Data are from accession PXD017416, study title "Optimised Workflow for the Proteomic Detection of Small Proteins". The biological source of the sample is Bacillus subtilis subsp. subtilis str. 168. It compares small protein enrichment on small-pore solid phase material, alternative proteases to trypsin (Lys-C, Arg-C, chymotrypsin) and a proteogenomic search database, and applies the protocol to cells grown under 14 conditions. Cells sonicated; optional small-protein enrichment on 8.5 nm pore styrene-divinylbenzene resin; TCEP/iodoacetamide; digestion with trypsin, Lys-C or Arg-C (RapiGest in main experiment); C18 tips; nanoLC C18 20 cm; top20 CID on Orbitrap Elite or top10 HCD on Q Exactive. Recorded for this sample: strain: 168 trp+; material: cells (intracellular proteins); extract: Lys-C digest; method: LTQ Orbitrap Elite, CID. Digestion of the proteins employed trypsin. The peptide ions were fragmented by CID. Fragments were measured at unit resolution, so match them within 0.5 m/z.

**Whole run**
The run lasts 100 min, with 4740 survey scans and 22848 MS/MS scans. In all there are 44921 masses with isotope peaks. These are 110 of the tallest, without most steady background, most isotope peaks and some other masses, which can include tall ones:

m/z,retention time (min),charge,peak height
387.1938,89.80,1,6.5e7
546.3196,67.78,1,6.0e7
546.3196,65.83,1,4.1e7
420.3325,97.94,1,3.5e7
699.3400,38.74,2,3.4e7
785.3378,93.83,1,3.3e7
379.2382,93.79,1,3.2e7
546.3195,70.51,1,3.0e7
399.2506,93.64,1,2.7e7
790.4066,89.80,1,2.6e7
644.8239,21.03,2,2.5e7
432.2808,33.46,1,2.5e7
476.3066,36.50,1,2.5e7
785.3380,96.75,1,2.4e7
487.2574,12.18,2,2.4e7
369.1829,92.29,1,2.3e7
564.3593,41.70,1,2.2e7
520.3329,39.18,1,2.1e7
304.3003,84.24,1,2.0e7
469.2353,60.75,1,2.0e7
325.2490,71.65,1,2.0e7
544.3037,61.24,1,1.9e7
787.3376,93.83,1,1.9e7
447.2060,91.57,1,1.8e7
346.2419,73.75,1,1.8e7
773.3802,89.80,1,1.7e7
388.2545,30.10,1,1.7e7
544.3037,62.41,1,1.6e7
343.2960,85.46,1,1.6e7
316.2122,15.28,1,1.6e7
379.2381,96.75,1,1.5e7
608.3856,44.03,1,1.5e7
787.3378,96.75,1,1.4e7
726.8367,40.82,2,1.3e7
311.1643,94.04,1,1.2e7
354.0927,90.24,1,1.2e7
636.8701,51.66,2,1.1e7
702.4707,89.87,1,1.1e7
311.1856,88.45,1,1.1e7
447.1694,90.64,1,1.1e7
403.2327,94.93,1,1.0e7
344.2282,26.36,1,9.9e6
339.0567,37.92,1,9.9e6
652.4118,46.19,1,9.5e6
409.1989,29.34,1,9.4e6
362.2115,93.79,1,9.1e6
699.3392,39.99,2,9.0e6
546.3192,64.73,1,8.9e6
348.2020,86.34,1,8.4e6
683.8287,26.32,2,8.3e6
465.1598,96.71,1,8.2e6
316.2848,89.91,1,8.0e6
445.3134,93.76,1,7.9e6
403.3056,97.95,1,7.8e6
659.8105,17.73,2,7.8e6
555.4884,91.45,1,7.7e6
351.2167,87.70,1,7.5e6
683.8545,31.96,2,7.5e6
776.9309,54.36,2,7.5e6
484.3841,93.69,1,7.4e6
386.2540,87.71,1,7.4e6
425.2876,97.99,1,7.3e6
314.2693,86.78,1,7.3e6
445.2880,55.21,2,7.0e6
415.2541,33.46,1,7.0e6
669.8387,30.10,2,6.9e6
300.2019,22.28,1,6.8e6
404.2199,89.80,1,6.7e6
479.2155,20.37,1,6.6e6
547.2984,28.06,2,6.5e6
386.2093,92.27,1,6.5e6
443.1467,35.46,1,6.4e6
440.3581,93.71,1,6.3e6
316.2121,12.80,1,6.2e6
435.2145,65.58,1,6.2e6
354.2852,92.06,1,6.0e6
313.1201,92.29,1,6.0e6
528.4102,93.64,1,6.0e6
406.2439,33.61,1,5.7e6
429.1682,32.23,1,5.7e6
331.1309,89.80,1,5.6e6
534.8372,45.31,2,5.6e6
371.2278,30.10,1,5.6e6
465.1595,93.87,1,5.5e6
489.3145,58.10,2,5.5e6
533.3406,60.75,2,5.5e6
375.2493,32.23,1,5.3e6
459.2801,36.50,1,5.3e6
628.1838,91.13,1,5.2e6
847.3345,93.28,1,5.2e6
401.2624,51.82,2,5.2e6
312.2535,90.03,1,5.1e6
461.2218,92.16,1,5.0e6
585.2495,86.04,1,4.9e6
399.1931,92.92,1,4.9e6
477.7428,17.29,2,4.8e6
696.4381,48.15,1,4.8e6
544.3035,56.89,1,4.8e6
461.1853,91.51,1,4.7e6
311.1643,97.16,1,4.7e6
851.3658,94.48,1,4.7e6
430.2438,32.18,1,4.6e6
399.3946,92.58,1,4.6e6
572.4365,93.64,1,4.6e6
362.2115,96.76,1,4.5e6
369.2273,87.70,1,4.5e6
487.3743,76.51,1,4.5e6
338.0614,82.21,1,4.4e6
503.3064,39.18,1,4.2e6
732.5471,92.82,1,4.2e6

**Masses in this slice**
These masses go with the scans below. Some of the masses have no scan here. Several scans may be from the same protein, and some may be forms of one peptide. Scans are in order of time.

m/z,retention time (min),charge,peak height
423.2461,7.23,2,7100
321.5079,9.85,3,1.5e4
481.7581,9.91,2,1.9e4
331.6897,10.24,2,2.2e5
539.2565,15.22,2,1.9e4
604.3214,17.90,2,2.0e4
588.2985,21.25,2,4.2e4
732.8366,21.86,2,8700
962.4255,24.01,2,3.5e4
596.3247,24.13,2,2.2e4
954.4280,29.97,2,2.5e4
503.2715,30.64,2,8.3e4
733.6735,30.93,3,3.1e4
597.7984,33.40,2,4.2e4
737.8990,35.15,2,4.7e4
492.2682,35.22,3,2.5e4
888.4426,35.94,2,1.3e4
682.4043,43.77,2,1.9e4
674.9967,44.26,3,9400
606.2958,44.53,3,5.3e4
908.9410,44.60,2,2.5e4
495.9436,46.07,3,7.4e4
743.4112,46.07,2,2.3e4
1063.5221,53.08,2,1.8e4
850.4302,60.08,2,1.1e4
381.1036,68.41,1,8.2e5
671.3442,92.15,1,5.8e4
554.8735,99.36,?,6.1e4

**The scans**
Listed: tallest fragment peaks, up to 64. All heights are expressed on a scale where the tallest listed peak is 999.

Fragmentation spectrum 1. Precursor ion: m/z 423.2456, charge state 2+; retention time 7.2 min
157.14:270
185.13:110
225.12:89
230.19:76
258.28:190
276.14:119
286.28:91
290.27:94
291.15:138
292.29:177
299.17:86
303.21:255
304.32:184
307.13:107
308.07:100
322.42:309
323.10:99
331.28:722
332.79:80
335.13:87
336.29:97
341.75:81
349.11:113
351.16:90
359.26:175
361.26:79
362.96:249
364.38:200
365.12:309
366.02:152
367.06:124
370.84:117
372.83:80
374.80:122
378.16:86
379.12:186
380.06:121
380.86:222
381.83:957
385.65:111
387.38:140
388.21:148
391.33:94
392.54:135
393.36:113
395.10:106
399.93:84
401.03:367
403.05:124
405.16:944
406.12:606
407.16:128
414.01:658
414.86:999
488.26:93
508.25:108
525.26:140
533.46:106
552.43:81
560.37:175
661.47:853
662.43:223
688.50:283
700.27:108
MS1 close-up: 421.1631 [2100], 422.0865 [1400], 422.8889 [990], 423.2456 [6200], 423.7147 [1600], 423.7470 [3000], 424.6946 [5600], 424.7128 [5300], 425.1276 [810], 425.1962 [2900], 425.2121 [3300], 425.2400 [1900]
Candidates, best first:
1. AITQERK (weak)
Fragment assignments: a2 = 157.14, b2 = 185.13, a3 = 258.28, b3 = 286.28, y2 = 303.21, y5++ = 331.28, b5-H2O = 525.26, y4 = 560.37, y5 = 661.47, y5 13C = 662.43

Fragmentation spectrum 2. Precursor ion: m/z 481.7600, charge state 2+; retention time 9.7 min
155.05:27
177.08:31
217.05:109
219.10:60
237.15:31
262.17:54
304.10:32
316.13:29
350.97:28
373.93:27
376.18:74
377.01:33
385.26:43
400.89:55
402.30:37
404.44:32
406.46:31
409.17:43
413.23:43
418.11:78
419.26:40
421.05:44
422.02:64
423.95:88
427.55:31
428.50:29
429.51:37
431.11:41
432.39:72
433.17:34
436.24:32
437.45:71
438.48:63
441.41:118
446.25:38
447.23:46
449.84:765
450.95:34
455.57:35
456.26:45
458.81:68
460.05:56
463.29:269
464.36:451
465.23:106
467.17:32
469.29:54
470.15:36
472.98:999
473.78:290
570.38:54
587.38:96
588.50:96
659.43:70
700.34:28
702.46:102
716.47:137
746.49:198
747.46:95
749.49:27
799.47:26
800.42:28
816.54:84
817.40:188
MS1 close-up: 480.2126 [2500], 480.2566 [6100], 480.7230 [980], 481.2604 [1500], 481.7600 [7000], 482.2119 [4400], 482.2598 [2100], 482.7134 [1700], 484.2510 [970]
Candidates, best first:
1. M[Oxidation]VEGRLNK (very strong)
Fragment assignments: a2 = 219.10, b3 = 376.18, p-H2O++ = 472.98, y5-NH3 = 570.38, y5 = 587.38, b6 = 702.46, y6 = 716.47, b7-NH3 = 799.47, b7 = 816.54

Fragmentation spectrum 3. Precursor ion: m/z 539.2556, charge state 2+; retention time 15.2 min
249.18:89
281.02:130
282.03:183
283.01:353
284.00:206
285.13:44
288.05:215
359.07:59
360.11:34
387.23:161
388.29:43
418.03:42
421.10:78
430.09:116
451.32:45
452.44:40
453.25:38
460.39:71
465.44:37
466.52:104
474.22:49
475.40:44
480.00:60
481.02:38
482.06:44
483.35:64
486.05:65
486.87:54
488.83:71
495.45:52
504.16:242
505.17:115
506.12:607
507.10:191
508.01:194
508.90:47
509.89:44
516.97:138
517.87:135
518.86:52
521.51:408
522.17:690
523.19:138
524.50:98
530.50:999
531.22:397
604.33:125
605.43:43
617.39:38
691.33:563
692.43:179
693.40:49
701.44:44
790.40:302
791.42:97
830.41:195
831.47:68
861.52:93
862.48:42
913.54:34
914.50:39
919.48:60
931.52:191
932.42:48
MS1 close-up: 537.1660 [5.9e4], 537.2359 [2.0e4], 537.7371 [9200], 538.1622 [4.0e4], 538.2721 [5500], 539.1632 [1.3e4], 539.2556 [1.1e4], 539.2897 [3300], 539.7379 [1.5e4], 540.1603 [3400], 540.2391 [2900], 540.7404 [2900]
Candidates, best first:
1. TGEVSDDNLK (very strong)
Fragment assignments: b3 = 288.05, b4 = 387.23, b4 13C = 388.29, y8++ = 460.39, b5 = 474.22, y9++ = 488.83, p-H2O++ = 530.50, p-NH3++ = 531.22, y5 = 604.33, y5 13C = 605.43, y6 = 691.33, y6 13C = 692.43, y7 = 790.40, y7 13C = 791.42, y8 = 919.48, b9 = 931.52, b9 13C = 932.42

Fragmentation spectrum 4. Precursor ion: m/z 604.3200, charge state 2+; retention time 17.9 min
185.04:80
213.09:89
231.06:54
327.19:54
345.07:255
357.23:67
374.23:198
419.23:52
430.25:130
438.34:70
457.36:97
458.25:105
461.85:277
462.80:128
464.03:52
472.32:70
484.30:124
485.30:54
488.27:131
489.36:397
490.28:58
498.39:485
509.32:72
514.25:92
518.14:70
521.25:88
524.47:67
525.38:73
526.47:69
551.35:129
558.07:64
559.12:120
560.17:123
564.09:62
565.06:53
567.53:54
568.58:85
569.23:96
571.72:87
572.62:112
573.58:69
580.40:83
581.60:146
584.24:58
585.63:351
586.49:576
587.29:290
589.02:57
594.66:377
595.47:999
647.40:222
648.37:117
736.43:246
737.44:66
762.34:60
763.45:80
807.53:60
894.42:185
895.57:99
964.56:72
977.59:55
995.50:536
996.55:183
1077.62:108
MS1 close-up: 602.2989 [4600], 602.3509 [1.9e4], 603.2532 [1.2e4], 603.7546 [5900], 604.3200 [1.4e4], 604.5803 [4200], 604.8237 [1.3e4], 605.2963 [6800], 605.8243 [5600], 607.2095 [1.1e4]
Candidates, best first:
1. LVTSANTGGIM[Oxidation]K (very strong)
Fragment assignments: b2 = 213.09, b5 = 472.32, y10-H2O++ = 489.36, y10++ = 498.39, y5 = 521.25, b6-NH3 = 569.23, b6 = 586.49, b6 13C = 587.29, p-H2O++ = 595.47, y7 = 736.43, y7 13C = 737.44, y8 = 807.53, y9 = 894.42, y9 13C = 895.57, y10-H2O = 977.59, y10 = 995.50, y10 13C = 996.55, y11-NH3 = 1077.62

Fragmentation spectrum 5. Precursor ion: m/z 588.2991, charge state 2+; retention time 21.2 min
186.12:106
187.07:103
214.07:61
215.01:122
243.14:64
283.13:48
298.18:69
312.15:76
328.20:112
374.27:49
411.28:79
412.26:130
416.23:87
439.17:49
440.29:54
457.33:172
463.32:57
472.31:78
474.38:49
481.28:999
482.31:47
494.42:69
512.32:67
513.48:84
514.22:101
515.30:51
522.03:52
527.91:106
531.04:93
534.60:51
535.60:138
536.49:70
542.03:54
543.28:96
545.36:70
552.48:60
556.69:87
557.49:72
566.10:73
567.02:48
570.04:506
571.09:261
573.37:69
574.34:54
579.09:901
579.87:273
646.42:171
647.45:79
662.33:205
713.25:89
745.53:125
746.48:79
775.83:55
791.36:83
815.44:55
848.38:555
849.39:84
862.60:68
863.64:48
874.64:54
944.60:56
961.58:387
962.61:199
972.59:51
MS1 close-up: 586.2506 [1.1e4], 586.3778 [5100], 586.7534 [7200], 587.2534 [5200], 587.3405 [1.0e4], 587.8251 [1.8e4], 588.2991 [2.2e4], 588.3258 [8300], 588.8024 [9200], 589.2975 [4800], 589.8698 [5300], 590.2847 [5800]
Candidates, best first:
1. DVIGQ[Deamidated]AQTGTGK (strong)
Fragment assignments: y2-H2O = 186.12, b2 = 215.01, b3 = 328.20, y5 = 463.32, y10++ = 481.28, b5 = 514.22, y11++ = 531.04, y6-H2O = 573.37, p-H2O++ = 579.09, y7 = 662.33, b7 = 713.25, y8 = 791.36, y9 = 848.38, y9 13C = 849.39, y10 = 961.58, y10 13C = 962.61

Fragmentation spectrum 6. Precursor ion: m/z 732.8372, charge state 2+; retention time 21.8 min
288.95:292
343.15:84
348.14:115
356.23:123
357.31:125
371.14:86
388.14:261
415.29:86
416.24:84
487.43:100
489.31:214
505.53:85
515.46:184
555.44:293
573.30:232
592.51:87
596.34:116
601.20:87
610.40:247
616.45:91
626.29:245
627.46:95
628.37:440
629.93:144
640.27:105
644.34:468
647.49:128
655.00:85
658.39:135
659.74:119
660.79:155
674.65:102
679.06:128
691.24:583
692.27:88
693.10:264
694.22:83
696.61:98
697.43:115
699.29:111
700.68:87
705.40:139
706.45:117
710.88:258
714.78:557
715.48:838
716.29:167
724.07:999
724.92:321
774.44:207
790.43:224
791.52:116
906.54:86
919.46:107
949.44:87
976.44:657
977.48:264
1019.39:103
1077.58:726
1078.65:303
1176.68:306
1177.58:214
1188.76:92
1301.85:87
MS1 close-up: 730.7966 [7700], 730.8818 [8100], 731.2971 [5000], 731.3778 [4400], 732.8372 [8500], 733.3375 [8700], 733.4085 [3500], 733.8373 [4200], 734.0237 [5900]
Against scan 3, this peptide measures about 387.16 Da heavier. Shared peaks include scan 3's y6, y7 and y8. Shifted by that mass: scan 3's b4 to 774.44 (b7 here).
Candidates, best first:
1. C[Carbamidomethyl]QVTGEVSDDNLK (very strong)
Fragment assignments: b2 = 288.95, y3-H2O = 356.23, y3-NH3 = 357.31, b3-NH3 = 371.14, b3 = 388.14, y4 or b4 = 489.31, y6 = 691.24, y6 13C = 692.27, p-H2O++ = 724.07, b7 = 774.44, y7 = 790.43, y7 13C = 791.52, y8 = 919.46, y9 or b9 = 976.44, y10 = 1077.58, y10 13C = 1078.65, y11 = 1176.68, y11 13C = 1177.58

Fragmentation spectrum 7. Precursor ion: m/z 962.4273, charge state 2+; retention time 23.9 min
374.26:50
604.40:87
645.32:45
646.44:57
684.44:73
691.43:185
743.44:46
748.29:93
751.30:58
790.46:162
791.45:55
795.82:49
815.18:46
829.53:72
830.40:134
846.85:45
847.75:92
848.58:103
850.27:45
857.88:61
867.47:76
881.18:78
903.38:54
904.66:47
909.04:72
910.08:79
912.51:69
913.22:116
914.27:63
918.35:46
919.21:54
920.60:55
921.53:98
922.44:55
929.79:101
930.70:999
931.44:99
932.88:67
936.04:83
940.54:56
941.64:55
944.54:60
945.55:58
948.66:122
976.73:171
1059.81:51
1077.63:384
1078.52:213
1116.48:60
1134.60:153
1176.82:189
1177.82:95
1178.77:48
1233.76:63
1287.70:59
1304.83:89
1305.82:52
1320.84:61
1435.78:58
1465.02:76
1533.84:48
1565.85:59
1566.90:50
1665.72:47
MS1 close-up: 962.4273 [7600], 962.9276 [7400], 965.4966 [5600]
Relative to scan 6, the neutral mass is about 459.18 Da heavier. Recurring here: scan 6's y6, y7, y10 and y11. Moved by the same mass: scan 6's b2 to 748.29 (b6 here), b3 to 847.75 (b7 here), b7 to 1233.76 (b11 here).
Candidates, best first:
1. PNM[Oxidation]TC[Carbamidomethyl]QVTGEVSDDNLK (very strong)
Fragment assignments: y3 = 374.26, y5 = 604.40, y6 = 691.43, b6 = 748.29, y7 = 790.46, y7 13C = 791.45, b7-H2O = 829.53, b7-NH3 = 830.40, b7 = 847.75, a8 = 920.60, b8-H2O = 930.70, b8-NH3 = 931.44, b8 = 948.66, y9 = 976.73, y10 = 1077.63, y10 13C = 1078.52, b10-H2O = 1116.48, b10 = 1134.60, y11 = 1176.82, y11 13C = 1177.82, b11 = 1233.76, y12-NH3 = 1287.70, y12 = 1304.83, y12 13C = 1305.82, b12 = 1320.84, b13 = 1435.78, y13 = 1465.02, b14-NH3 = 1533.84, y14 = 1565.85, y14 13C = 1566.90

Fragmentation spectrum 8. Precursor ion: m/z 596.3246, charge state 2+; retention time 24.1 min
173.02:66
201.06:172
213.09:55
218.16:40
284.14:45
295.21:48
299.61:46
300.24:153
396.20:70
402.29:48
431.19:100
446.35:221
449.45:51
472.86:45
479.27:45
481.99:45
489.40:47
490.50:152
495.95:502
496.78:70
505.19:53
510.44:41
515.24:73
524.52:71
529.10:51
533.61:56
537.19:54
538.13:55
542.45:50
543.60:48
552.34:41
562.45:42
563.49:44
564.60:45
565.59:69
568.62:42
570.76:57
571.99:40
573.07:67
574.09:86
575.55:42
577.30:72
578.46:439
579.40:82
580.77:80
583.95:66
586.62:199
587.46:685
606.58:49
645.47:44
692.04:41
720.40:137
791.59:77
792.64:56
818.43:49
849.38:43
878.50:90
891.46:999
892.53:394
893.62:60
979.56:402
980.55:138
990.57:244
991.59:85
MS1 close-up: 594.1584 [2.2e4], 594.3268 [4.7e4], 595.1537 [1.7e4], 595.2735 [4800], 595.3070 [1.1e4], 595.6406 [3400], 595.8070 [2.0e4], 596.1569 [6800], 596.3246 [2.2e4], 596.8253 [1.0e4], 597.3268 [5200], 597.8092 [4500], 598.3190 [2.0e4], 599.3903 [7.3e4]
Compared with scan 4, the neutral mass is about 15.99 Da lighter. Moved by the same mass: scan 4's y5 to 505.19, y7 to 720.40, y8 to 791.59, y9 to 878.50, y10 to 979.56.
Candidates, best first:
1. LVTSANTGGIMK (very strong)
Fragment assignments: y10++ = 490.50, y5 = 505.19, p-H2O++ = 587.46, y7 = 720.40, y8 = 791.59, y9 = 878.50, y10 = 979.56, y10 13C = 980.55

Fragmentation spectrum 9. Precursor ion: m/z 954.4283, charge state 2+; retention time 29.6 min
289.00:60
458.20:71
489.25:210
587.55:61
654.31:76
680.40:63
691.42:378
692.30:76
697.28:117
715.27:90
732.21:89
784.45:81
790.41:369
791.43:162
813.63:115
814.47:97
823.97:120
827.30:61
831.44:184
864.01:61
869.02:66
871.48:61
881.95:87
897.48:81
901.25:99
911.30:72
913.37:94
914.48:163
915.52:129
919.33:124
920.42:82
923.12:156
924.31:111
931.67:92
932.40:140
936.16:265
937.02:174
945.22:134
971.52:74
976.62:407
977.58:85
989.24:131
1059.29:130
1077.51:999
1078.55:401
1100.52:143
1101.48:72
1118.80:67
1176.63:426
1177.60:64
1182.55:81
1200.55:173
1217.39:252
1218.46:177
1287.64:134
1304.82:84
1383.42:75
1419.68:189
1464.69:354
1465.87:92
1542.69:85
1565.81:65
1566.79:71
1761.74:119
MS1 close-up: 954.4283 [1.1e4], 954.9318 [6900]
Against scan 7, this peptide measures about 16.00 Da lighter. Recurring here: scan 7's y6, y7, y9, y10, y11, y13 and y14. Moved by the same mass: scan 7's b6 to 732.21, b7 to 831.44, b8 to 932.40, b11 to 1217.39, b13 to 1419.68.
Candidates, best first:
1. PNMTC[Carbamidomethyl]QVTGEVSDDNLK (strong)
Fragment assignments: y4 = 489.25, y6 = 691.42, y6 13C = 692.30, b6-NH3 = 715.27, b6 = 732.21, y7 = 790.41, y7 13C = 791.43, b7 = 831.44, b8-H2O = 914.48, y8 = 919.33, y8 13C = 920.42, b8 = 932.40, p-H2O++ = 945.22, b9-H2O = 971.52, y9 = 976.62, y9 13C = 977.58, b9 = 989.24, y10 = 1077.51, y10 13C = 1078.55, b10-H2O = 1100.52, y11 = 1176.63, y11 13C = 1177.60, b11-NH3 = 1200.55, b11 = 1217.39, b11 13C = 1218.46, b12-NH3 or y12-NH3 = 1287.64, y12 or b12 = 1304.82, b13 = 1419.68, y13 = 1464.69, y13 13C = 1465.87, y14 = 1565.81, y14 13C = 1566.79, b16 = 1761.74

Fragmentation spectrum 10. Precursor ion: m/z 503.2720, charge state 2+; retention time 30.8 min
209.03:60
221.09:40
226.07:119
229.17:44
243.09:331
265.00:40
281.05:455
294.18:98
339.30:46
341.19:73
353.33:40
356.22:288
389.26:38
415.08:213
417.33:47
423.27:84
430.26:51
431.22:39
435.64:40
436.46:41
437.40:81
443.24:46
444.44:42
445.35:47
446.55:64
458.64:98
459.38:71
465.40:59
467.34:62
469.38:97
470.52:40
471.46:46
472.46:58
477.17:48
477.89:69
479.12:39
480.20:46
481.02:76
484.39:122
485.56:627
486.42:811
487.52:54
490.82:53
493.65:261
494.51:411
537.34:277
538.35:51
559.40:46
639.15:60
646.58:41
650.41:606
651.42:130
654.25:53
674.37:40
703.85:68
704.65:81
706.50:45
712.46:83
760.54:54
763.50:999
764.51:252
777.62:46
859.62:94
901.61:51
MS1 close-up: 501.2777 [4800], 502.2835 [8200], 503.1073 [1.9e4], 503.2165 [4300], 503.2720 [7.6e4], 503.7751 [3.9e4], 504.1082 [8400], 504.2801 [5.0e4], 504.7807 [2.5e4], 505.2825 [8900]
Candidates, best first:
1. NQLINEFK (very strong)
Fragment assignments: b2-NH3 = 226.07, b2 = 243.09, y2 = 294.18, b3-NH3 = 339.30, b3 = 356.22, y3 = 423.27, y7-H2O++ = 437.40, b4 = 469.38, b4 13C = 470.52, p-H2O++ = 494.51, y4 = 537.34, y4 13C = 538.35, y5 = 650.41, y5 13C = 651.42, b6 = 712.46, y6 = 763.50, y6 13C = 764.51, b7 = 859.62

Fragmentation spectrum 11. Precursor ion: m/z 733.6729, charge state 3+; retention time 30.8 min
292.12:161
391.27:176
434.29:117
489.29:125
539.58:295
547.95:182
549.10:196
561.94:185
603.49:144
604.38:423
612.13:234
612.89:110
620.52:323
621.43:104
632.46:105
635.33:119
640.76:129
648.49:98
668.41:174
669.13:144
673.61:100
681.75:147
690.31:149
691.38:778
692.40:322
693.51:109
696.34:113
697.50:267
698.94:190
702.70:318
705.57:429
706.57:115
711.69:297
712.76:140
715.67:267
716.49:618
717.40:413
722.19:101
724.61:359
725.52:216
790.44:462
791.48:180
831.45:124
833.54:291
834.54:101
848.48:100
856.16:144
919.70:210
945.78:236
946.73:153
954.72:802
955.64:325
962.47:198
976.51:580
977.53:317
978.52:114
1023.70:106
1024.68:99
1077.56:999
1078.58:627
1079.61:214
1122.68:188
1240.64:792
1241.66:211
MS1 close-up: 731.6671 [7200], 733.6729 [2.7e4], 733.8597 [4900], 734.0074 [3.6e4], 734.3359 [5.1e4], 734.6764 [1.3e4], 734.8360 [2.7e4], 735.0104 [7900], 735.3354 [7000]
Compared with scan 9, this peptide measures about 291.15 Da heavier. Shared peaks include that scan's y4, y6, y7, y9 and y10. Moved by the same mass: that scan's b7 to 1122.68 (b9 here).
Candidates, best first:
1. YKPNMTC[Carbamidomethyl]QVTGEVSDDNLK (very strong)
Fragment assignments: b2 = 292.12, y4 = 489.29, y10++ = 539.58, b9++ = 561.94, b10-H2O++ = 603.49, y5 = 604.38, b11++ = 640.76, y6 = 691.38, y6 13C = 692.40, b12-H2O++ = 696.34, b12++ = 705.57, y7 = 790.44, y7 13C = 791.48, b15++ = 856.16, y17++ = 954.72, y9 = 976.51, y9 13C = 977.53, y10 = 1077.56, y10 13C = 1078.58, b9 = 1122.68

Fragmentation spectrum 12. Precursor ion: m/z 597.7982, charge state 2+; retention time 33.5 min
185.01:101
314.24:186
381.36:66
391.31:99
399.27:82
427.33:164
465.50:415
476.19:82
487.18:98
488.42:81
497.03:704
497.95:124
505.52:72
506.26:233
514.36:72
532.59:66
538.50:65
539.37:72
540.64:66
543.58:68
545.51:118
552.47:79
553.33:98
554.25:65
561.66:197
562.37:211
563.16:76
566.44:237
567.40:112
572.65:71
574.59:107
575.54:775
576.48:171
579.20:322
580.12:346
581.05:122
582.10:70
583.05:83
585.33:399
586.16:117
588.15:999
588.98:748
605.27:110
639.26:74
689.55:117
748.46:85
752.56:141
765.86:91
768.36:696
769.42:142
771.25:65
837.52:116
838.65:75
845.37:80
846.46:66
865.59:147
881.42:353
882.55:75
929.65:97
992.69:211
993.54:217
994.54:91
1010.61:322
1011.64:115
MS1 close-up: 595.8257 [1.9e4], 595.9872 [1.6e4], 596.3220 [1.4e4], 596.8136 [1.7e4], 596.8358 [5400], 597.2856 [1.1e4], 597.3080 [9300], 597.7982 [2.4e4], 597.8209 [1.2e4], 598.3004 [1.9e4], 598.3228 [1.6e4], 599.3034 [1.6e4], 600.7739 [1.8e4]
Candidates, best first:
1. ALEIYVDDEK (very strong)
Fragment assignments: b3 = 314.24, y3 = 391.31, a4 = 399.27, b4 = 427.33, y4 = 506.26, y9++ or a5 = 562.37, y5 = 605.27, b6 = 689.55, y6 = 768.36, y6 13C = 769.42, y7 = 881.42, y7 13C = 882.55, y8-NH3 = 993.54, y8-NH3 13C = 994.54, y8 = 1010.61, y8 13C = 1011.64

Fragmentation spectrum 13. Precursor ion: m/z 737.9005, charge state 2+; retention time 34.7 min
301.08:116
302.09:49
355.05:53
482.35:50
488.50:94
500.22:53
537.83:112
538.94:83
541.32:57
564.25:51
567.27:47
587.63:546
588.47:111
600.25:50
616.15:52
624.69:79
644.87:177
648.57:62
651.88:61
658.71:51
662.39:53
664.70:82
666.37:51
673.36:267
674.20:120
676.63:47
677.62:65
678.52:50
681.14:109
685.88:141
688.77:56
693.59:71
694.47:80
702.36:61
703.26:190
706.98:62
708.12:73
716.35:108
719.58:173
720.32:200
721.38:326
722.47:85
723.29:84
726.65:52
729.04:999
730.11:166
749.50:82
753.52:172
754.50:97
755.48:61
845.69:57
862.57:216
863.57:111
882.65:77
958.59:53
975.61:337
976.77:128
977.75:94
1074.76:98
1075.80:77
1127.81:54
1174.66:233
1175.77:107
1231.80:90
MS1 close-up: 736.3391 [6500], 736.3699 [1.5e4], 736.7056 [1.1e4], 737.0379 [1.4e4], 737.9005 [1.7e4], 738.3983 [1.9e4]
Candidates, best first:
1. EGDVVIIRYEGPK (very strong)
Fragment assignments: y3 = 301.08, b5-H2O = 482.35, y8++ = 488.50, b5 = 500.22, y9++ = 537.83, y10++ = 587.63, y11++ = 644.87, y12++ = 673.36, p-H2O++ = 729.04, y6 = 749.50, y7 = 862.57, y7 13C = 863.57, b8 = 882.65, y8-NH3 = 958.59, y8 = 975.61, y8 13C = 976.77, y9 = 1074.76, y9 13C = 1075.80, b10 = 1174.66, b10 13C = 1175.77, b11 = 1231.80

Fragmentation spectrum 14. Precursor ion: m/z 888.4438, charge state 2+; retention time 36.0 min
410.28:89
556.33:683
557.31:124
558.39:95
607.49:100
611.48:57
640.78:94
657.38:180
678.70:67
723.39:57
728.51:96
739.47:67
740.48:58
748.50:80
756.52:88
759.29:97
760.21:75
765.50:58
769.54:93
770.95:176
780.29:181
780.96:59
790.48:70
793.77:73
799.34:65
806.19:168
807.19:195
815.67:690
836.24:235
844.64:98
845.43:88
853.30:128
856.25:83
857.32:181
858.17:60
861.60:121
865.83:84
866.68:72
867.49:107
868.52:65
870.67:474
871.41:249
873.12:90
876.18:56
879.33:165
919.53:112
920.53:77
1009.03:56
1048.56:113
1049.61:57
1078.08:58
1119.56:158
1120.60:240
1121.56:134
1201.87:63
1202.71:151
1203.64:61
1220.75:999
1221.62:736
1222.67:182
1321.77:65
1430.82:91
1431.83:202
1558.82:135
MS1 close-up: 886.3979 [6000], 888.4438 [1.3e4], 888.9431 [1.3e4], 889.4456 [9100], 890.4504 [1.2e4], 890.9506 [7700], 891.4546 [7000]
Candidates, best first:
1. AINRMGFEEATPIQAQ (very strong)
Fragment assignments: y5 = 556.33, y5 13C = 557.31, y6 = 657.38, y7 = 728.51, y13++ = 739.47, b7 = 790.48, b15++ = 815.67, y8 = 857.32, y8 13C = 858.17, p-H2O++ = 879.33, b8 = 919.53, b8 13C = 920.53, b9 = 1048.56, b9 13C = 1049.61, b10 = 1119.56, b11 = 1220.75, b11 13C = 1221.62, y12 = 1321.77, b13 = 1430.82, b14 = 1558.82

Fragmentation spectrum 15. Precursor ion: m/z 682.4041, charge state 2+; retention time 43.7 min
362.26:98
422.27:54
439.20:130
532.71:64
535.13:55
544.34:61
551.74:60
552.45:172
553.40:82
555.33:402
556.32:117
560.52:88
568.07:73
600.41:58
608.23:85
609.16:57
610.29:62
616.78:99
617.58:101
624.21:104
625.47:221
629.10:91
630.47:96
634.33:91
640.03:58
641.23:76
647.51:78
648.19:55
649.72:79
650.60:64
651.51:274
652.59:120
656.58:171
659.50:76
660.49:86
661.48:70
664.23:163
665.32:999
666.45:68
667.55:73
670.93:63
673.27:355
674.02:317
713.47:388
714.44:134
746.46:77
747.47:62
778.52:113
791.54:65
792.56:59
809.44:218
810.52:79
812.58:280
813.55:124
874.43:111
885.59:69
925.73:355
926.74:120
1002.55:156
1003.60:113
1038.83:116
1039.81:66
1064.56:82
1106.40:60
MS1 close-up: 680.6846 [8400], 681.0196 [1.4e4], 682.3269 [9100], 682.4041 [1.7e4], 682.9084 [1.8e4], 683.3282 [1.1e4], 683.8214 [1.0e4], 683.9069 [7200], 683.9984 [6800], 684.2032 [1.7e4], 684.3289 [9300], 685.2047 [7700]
Candidates, best first:
1. NPNIIVGTPGRLL (very strong)
Fragment assignments: b4-NH3 = 422.27, b4 = 439.20, b5 = 552.45, b5 13C = 553.40, y5 = 555.33, y5 13C = 556.32, b11++ = 560.52, y12++ = 625.47, b6-NH3 = 634.33, b6 = 651.51, b6 13C = 652.59, y6 = 656.58, p-H2O++ = 673.27, y7 = 713.47, y7 13C = 714.44, b8-H2O = 791.54, b8 = 809.44, b8 13C = 810.52, y8 = 812.58, y8 13C = 813.55, y9 = 925.73, y9 13C = 926.74, y10 = 1038.83, y10 13C = 1039.81

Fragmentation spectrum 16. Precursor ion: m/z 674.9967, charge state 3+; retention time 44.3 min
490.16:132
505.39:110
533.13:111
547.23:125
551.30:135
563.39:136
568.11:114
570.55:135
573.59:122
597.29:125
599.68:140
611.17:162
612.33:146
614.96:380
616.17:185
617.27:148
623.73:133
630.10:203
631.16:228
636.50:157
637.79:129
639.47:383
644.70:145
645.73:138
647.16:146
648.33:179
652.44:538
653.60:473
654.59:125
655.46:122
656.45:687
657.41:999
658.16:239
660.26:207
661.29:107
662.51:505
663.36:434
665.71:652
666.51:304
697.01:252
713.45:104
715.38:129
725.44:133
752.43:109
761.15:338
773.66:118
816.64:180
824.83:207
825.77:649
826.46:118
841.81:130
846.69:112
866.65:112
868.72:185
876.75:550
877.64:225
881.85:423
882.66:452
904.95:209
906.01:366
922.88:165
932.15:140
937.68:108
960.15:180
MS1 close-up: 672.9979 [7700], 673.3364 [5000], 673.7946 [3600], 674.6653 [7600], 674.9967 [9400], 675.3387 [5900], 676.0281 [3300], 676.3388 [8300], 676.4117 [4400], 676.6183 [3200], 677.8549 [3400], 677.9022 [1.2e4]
Candidates, best first: unknown

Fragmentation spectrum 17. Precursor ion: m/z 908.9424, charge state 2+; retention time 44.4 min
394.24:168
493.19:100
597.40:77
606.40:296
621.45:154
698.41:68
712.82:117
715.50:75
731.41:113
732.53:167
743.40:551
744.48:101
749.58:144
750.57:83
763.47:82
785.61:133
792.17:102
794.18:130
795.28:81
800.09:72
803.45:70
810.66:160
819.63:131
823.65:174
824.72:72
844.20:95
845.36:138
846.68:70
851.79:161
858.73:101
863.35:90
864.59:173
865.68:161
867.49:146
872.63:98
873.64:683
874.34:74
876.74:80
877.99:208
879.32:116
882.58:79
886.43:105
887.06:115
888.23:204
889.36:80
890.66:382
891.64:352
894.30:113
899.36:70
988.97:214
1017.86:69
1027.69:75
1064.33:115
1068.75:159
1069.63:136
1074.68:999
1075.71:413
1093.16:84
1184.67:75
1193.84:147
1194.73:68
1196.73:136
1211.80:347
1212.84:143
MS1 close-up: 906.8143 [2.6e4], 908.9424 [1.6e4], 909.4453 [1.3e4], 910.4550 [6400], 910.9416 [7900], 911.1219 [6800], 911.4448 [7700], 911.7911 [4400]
Candidates, best first:
1. DYDVIHPLDQPFTEK (very strong)
Fragment assignments: b3 = 394.24, b4 = 493.19, y10-H2O++ = 597.40, b5 = 606.40, y5 = 621.45, a6 = 715.50, y6-H2O = 731.41, y6-NH3 = 732.53, b6 = 743.40, b6 13C = 744.48, y6 = 749.58, y6 13C = 750.57, y7-H2O = 846.68, y14++ = 851.79, y7 = 864.59, b9 = 1068.75, b9 13C = 1069.63, y9 = 1074.68, y9 13C = 1075.71, b10 = 1196.73, y10 = 1211.80, y10 13C = 1212.84

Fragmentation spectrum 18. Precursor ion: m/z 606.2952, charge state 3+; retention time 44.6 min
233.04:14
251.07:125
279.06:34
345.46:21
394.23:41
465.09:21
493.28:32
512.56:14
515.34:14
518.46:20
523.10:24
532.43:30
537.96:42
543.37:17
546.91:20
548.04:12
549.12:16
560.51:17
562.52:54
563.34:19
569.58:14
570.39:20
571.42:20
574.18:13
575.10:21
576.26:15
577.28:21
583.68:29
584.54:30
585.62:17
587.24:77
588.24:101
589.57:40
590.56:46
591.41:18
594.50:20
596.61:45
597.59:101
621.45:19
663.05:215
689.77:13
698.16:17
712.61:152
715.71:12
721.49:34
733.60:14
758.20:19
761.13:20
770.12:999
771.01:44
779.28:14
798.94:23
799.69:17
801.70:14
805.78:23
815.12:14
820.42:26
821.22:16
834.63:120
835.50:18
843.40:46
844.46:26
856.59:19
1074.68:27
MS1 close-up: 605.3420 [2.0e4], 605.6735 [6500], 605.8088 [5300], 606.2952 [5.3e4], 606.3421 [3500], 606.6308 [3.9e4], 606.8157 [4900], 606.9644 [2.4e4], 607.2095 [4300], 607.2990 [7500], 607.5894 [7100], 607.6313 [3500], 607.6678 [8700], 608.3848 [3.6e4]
The same neutral mass as scan 17, in a different charge state and at about the same time. Shared peaks include scan 17's b3, b4 and y9.
Candidates, best first:
1. DYDVIHPLDQPFTEK (strong)
Fragment assignments: a2 = 251.07, b2 = 279.06, b3 = 394.23, b4 = 493.28, y9++ = 537.96, b5-H2O = 588.24, y10-H2O++ = 597.59, y11++ = 663.05, y12++ = 712.61, y13++ = 770.12, y9 = 1074.68

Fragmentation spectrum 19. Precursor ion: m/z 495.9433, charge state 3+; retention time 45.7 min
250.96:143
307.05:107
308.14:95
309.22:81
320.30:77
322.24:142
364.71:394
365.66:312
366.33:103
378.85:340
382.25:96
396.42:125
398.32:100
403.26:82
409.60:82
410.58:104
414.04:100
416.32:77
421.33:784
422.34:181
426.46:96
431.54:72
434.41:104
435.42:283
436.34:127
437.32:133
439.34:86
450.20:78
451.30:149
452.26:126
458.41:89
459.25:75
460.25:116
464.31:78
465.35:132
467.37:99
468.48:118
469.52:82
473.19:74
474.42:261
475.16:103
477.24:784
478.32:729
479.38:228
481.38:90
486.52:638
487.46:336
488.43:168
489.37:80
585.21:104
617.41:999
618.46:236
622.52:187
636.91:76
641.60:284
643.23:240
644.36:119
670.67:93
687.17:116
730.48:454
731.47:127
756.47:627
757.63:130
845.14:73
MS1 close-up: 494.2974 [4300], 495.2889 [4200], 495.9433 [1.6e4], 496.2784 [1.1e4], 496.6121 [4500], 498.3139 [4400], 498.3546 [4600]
Candidates, best first:
1. LERDELIEELVK (very strong)
Fragment assignments: b5++ = 322.24, b6++ = 378.85, b3-NH3 = 382.25, b7-H2O++ = 426.46, b7++ = 435.42, y5 = 617.41, y5 13C = 618.46, y10++ = 622.52, b11++ = 670.67, y11++ = 687.17, y6 = 730.48, y6 13C = 731.47, b6 = 756.47, b6 13C = 757.63

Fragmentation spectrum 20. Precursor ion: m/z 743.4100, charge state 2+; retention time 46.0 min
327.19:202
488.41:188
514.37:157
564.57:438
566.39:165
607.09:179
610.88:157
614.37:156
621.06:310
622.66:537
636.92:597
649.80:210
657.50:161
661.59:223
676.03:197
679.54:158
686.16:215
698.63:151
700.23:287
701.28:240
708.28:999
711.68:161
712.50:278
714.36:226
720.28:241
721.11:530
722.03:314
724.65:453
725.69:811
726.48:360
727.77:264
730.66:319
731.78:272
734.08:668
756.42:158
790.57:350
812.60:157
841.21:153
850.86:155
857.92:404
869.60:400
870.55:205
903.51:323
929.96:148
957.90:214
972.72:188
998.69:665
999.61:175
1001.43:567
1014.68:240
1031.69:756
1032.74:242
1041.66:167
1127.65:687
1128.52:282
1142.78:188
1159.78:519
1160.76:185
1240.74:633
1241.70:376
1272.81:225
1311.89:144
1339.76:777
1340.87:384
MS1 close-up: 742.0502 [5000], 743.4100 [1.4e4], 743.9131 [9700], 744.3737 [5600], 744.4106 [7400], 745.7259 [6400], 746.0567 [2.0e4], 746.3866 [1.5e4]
The same neutral mass as scan 19, at another charge and at about the same time. Recurring here: that scan's b6, y6 and y10++.
Candidates, best first:
1. LERDELIEELVK (very strong)
Fragment assignments: y4 = 488.41, b4 = 514.37, b9++ = 564.57, b10++ = 621.06, y10++ = 622.66, y6-H2O = 712.50, y6 = 730.66, b6 = 756.42, b7 = 869.60, b7 13C = 870.55, y8 = 972.72, b8 = 998.69, b8 13C = 999.61, b9 = 1127.65, b9 13C = 1128.52, b10 = 1240.74, b10 13C = 1241.70, b11 = 1339.76, b11 13C = 1340.87

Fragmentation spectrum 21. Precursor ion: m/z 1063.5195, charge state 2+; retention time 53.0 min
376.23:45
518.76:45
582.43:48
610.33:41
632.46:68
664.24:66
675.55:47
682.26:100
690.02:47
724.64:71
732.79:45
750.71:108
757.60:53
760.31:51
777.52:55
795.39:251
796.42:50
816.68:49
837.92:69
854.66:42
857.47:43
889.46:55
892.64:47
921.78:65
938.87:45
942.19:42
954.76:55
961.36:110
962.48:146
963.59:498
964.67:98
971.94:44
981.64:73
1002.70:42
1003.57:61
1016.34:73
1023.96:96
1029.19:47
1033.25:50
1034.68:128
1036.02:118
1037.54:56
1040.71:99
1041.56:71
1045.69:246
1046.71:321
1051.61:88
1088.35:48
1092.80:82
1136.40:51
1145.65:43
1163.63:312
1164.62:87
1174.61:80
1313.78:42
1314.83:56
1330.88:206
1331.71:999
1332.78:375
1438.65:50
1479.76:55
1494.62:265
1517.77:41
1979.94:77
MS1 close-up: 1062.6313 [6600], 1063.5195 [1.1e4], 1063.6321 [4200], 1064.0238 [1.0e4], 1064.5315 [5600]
Candidates, best first:
1. IEFELYPEAAPGTVAN[Deamidated]FEK (strong)
Fragment assignments: b5 = 632.46, b6-H2O = 777.52, b6 = 795.39, b6 13C = 796.42, b7 = 892.64, y9 = 963.59, y9 13C = 964.67, b8-H2O = 1003.57, y10 = 1034.68, b9 = 1092.80, b10-H2O = 1145.65, b10 = 1163.63, b10 13C = 1164.62, y13-H2O = 1313.78, y13-NH3 = 1314.83, y13 = 1331.71, y13 13C = 1332.78, y14 = 1494.62, b14 = 1517.77, b18 = 1979.94

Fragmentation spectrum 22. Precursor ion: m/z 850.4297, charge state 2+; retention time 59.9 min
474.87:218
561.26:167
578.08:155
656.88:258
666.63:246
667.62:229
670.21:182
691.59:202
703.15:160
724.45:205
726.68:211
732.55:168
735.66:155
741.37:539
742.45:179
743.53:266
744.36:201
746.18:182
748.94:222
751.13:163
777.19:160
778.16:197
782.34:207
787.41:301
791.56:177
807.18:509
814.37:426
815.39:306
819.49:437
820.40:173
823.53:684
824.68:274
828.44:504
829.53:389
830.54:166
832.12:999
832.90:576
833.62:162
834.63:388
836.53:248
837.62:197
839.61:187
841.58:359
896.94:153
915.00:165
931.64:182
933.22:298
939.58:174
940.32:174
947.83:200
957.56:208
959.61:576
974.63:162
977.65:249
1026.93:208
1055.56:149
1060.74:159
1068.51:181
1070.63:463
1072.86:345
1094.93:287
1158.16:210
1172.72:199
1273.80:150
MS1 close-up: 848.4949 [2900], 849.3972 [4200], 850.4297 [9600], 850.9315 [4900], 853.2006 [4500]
Candidates, best first: no confident match

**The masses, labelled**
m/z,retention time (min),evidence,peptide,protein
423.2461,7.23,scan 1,AITQERK (only a guess),"rpsO, if the peptide is right"
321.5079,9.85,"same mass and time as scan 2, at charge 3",M[Oxidation]VEGRLNK,tsf
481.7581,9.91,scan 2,M[Oxidation]VEGRLNK,tsf
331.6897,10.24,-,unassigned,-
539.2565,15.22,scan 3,TGEVSDDNLK,abrB
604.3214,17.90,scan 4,LVTSANTGGIM[Oxidation]K,ilvD
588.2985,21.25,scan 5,DVIGQ[Deamidated]AQTGTGK,cshA
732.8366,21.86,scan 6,C[Carbamidomethyl]QVTGEVSDDNLK,abrB
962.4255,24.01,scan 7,PNM[Oxidation]TC[Carbamidomethyl]QVTGEVSDDNLK,abrB
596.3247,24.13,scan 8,LVTSANTGGIMK,ilvD
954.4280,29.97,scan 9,PNMTC[Carbamidomethyl]QVTGEVSDDNLK,abrB
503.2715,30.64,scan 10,NQLINEFK,rpsO
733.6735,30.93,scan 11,YKPNMTC[Carbamidomethyl]QVTGEVSDDNLK,abrB
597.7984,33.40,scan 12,ALEIYVDDEK,abrB
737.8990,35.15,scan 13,EGDVVIIRYEGPK,ilvD
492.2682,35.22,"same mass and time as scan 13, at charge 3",EGDVVIIRYEGPK,ilvD
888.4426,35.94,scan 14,AINRMGFEEATPIQAQ,cshA
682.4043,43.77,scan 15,NPNIIVGTPGRLL,cshA
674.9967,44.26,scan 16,unassigned,-
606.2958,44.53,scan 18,DYDVIHPLDQPFTEK,ilvD
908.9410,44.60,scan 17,DYDVIHPLDQPFTEK,ilvD
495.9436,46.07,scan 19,LERDELIEELVK,yrzL
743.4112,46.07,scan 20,LERDELIEELVK,yrzL
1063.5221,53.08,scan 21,IEFELYPEAAPGTVAN[Deamidated]FEK,ppiB
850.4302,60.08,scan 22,unassigned,-
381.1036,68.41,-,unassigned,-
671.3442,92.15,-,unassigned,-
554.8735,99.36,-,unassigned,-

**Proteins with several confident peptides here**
- Scans 3, 6, 7, 9, 11 and 12: 5 peptides of Transition state regulatory protein AbrB (abrB, P08874). These scans cover residues 35-44 and 50-68 of its 96 residues.
- Scans 4, 8, 13, 17 and 18: 3 peptides of Dihydroxy-acid dehydratase (ilvD, P51785). These scans cover residues 361-375, 428-440 and 546-557 of its 558 residues.
- Scans 5, 14 and 15: 3 peptides of DEAD-box ATP-dependent RNA helicase CshA (cshA, P96614). These scans cover residues 17-32, 42-53 and 121-133 of its 494 residues.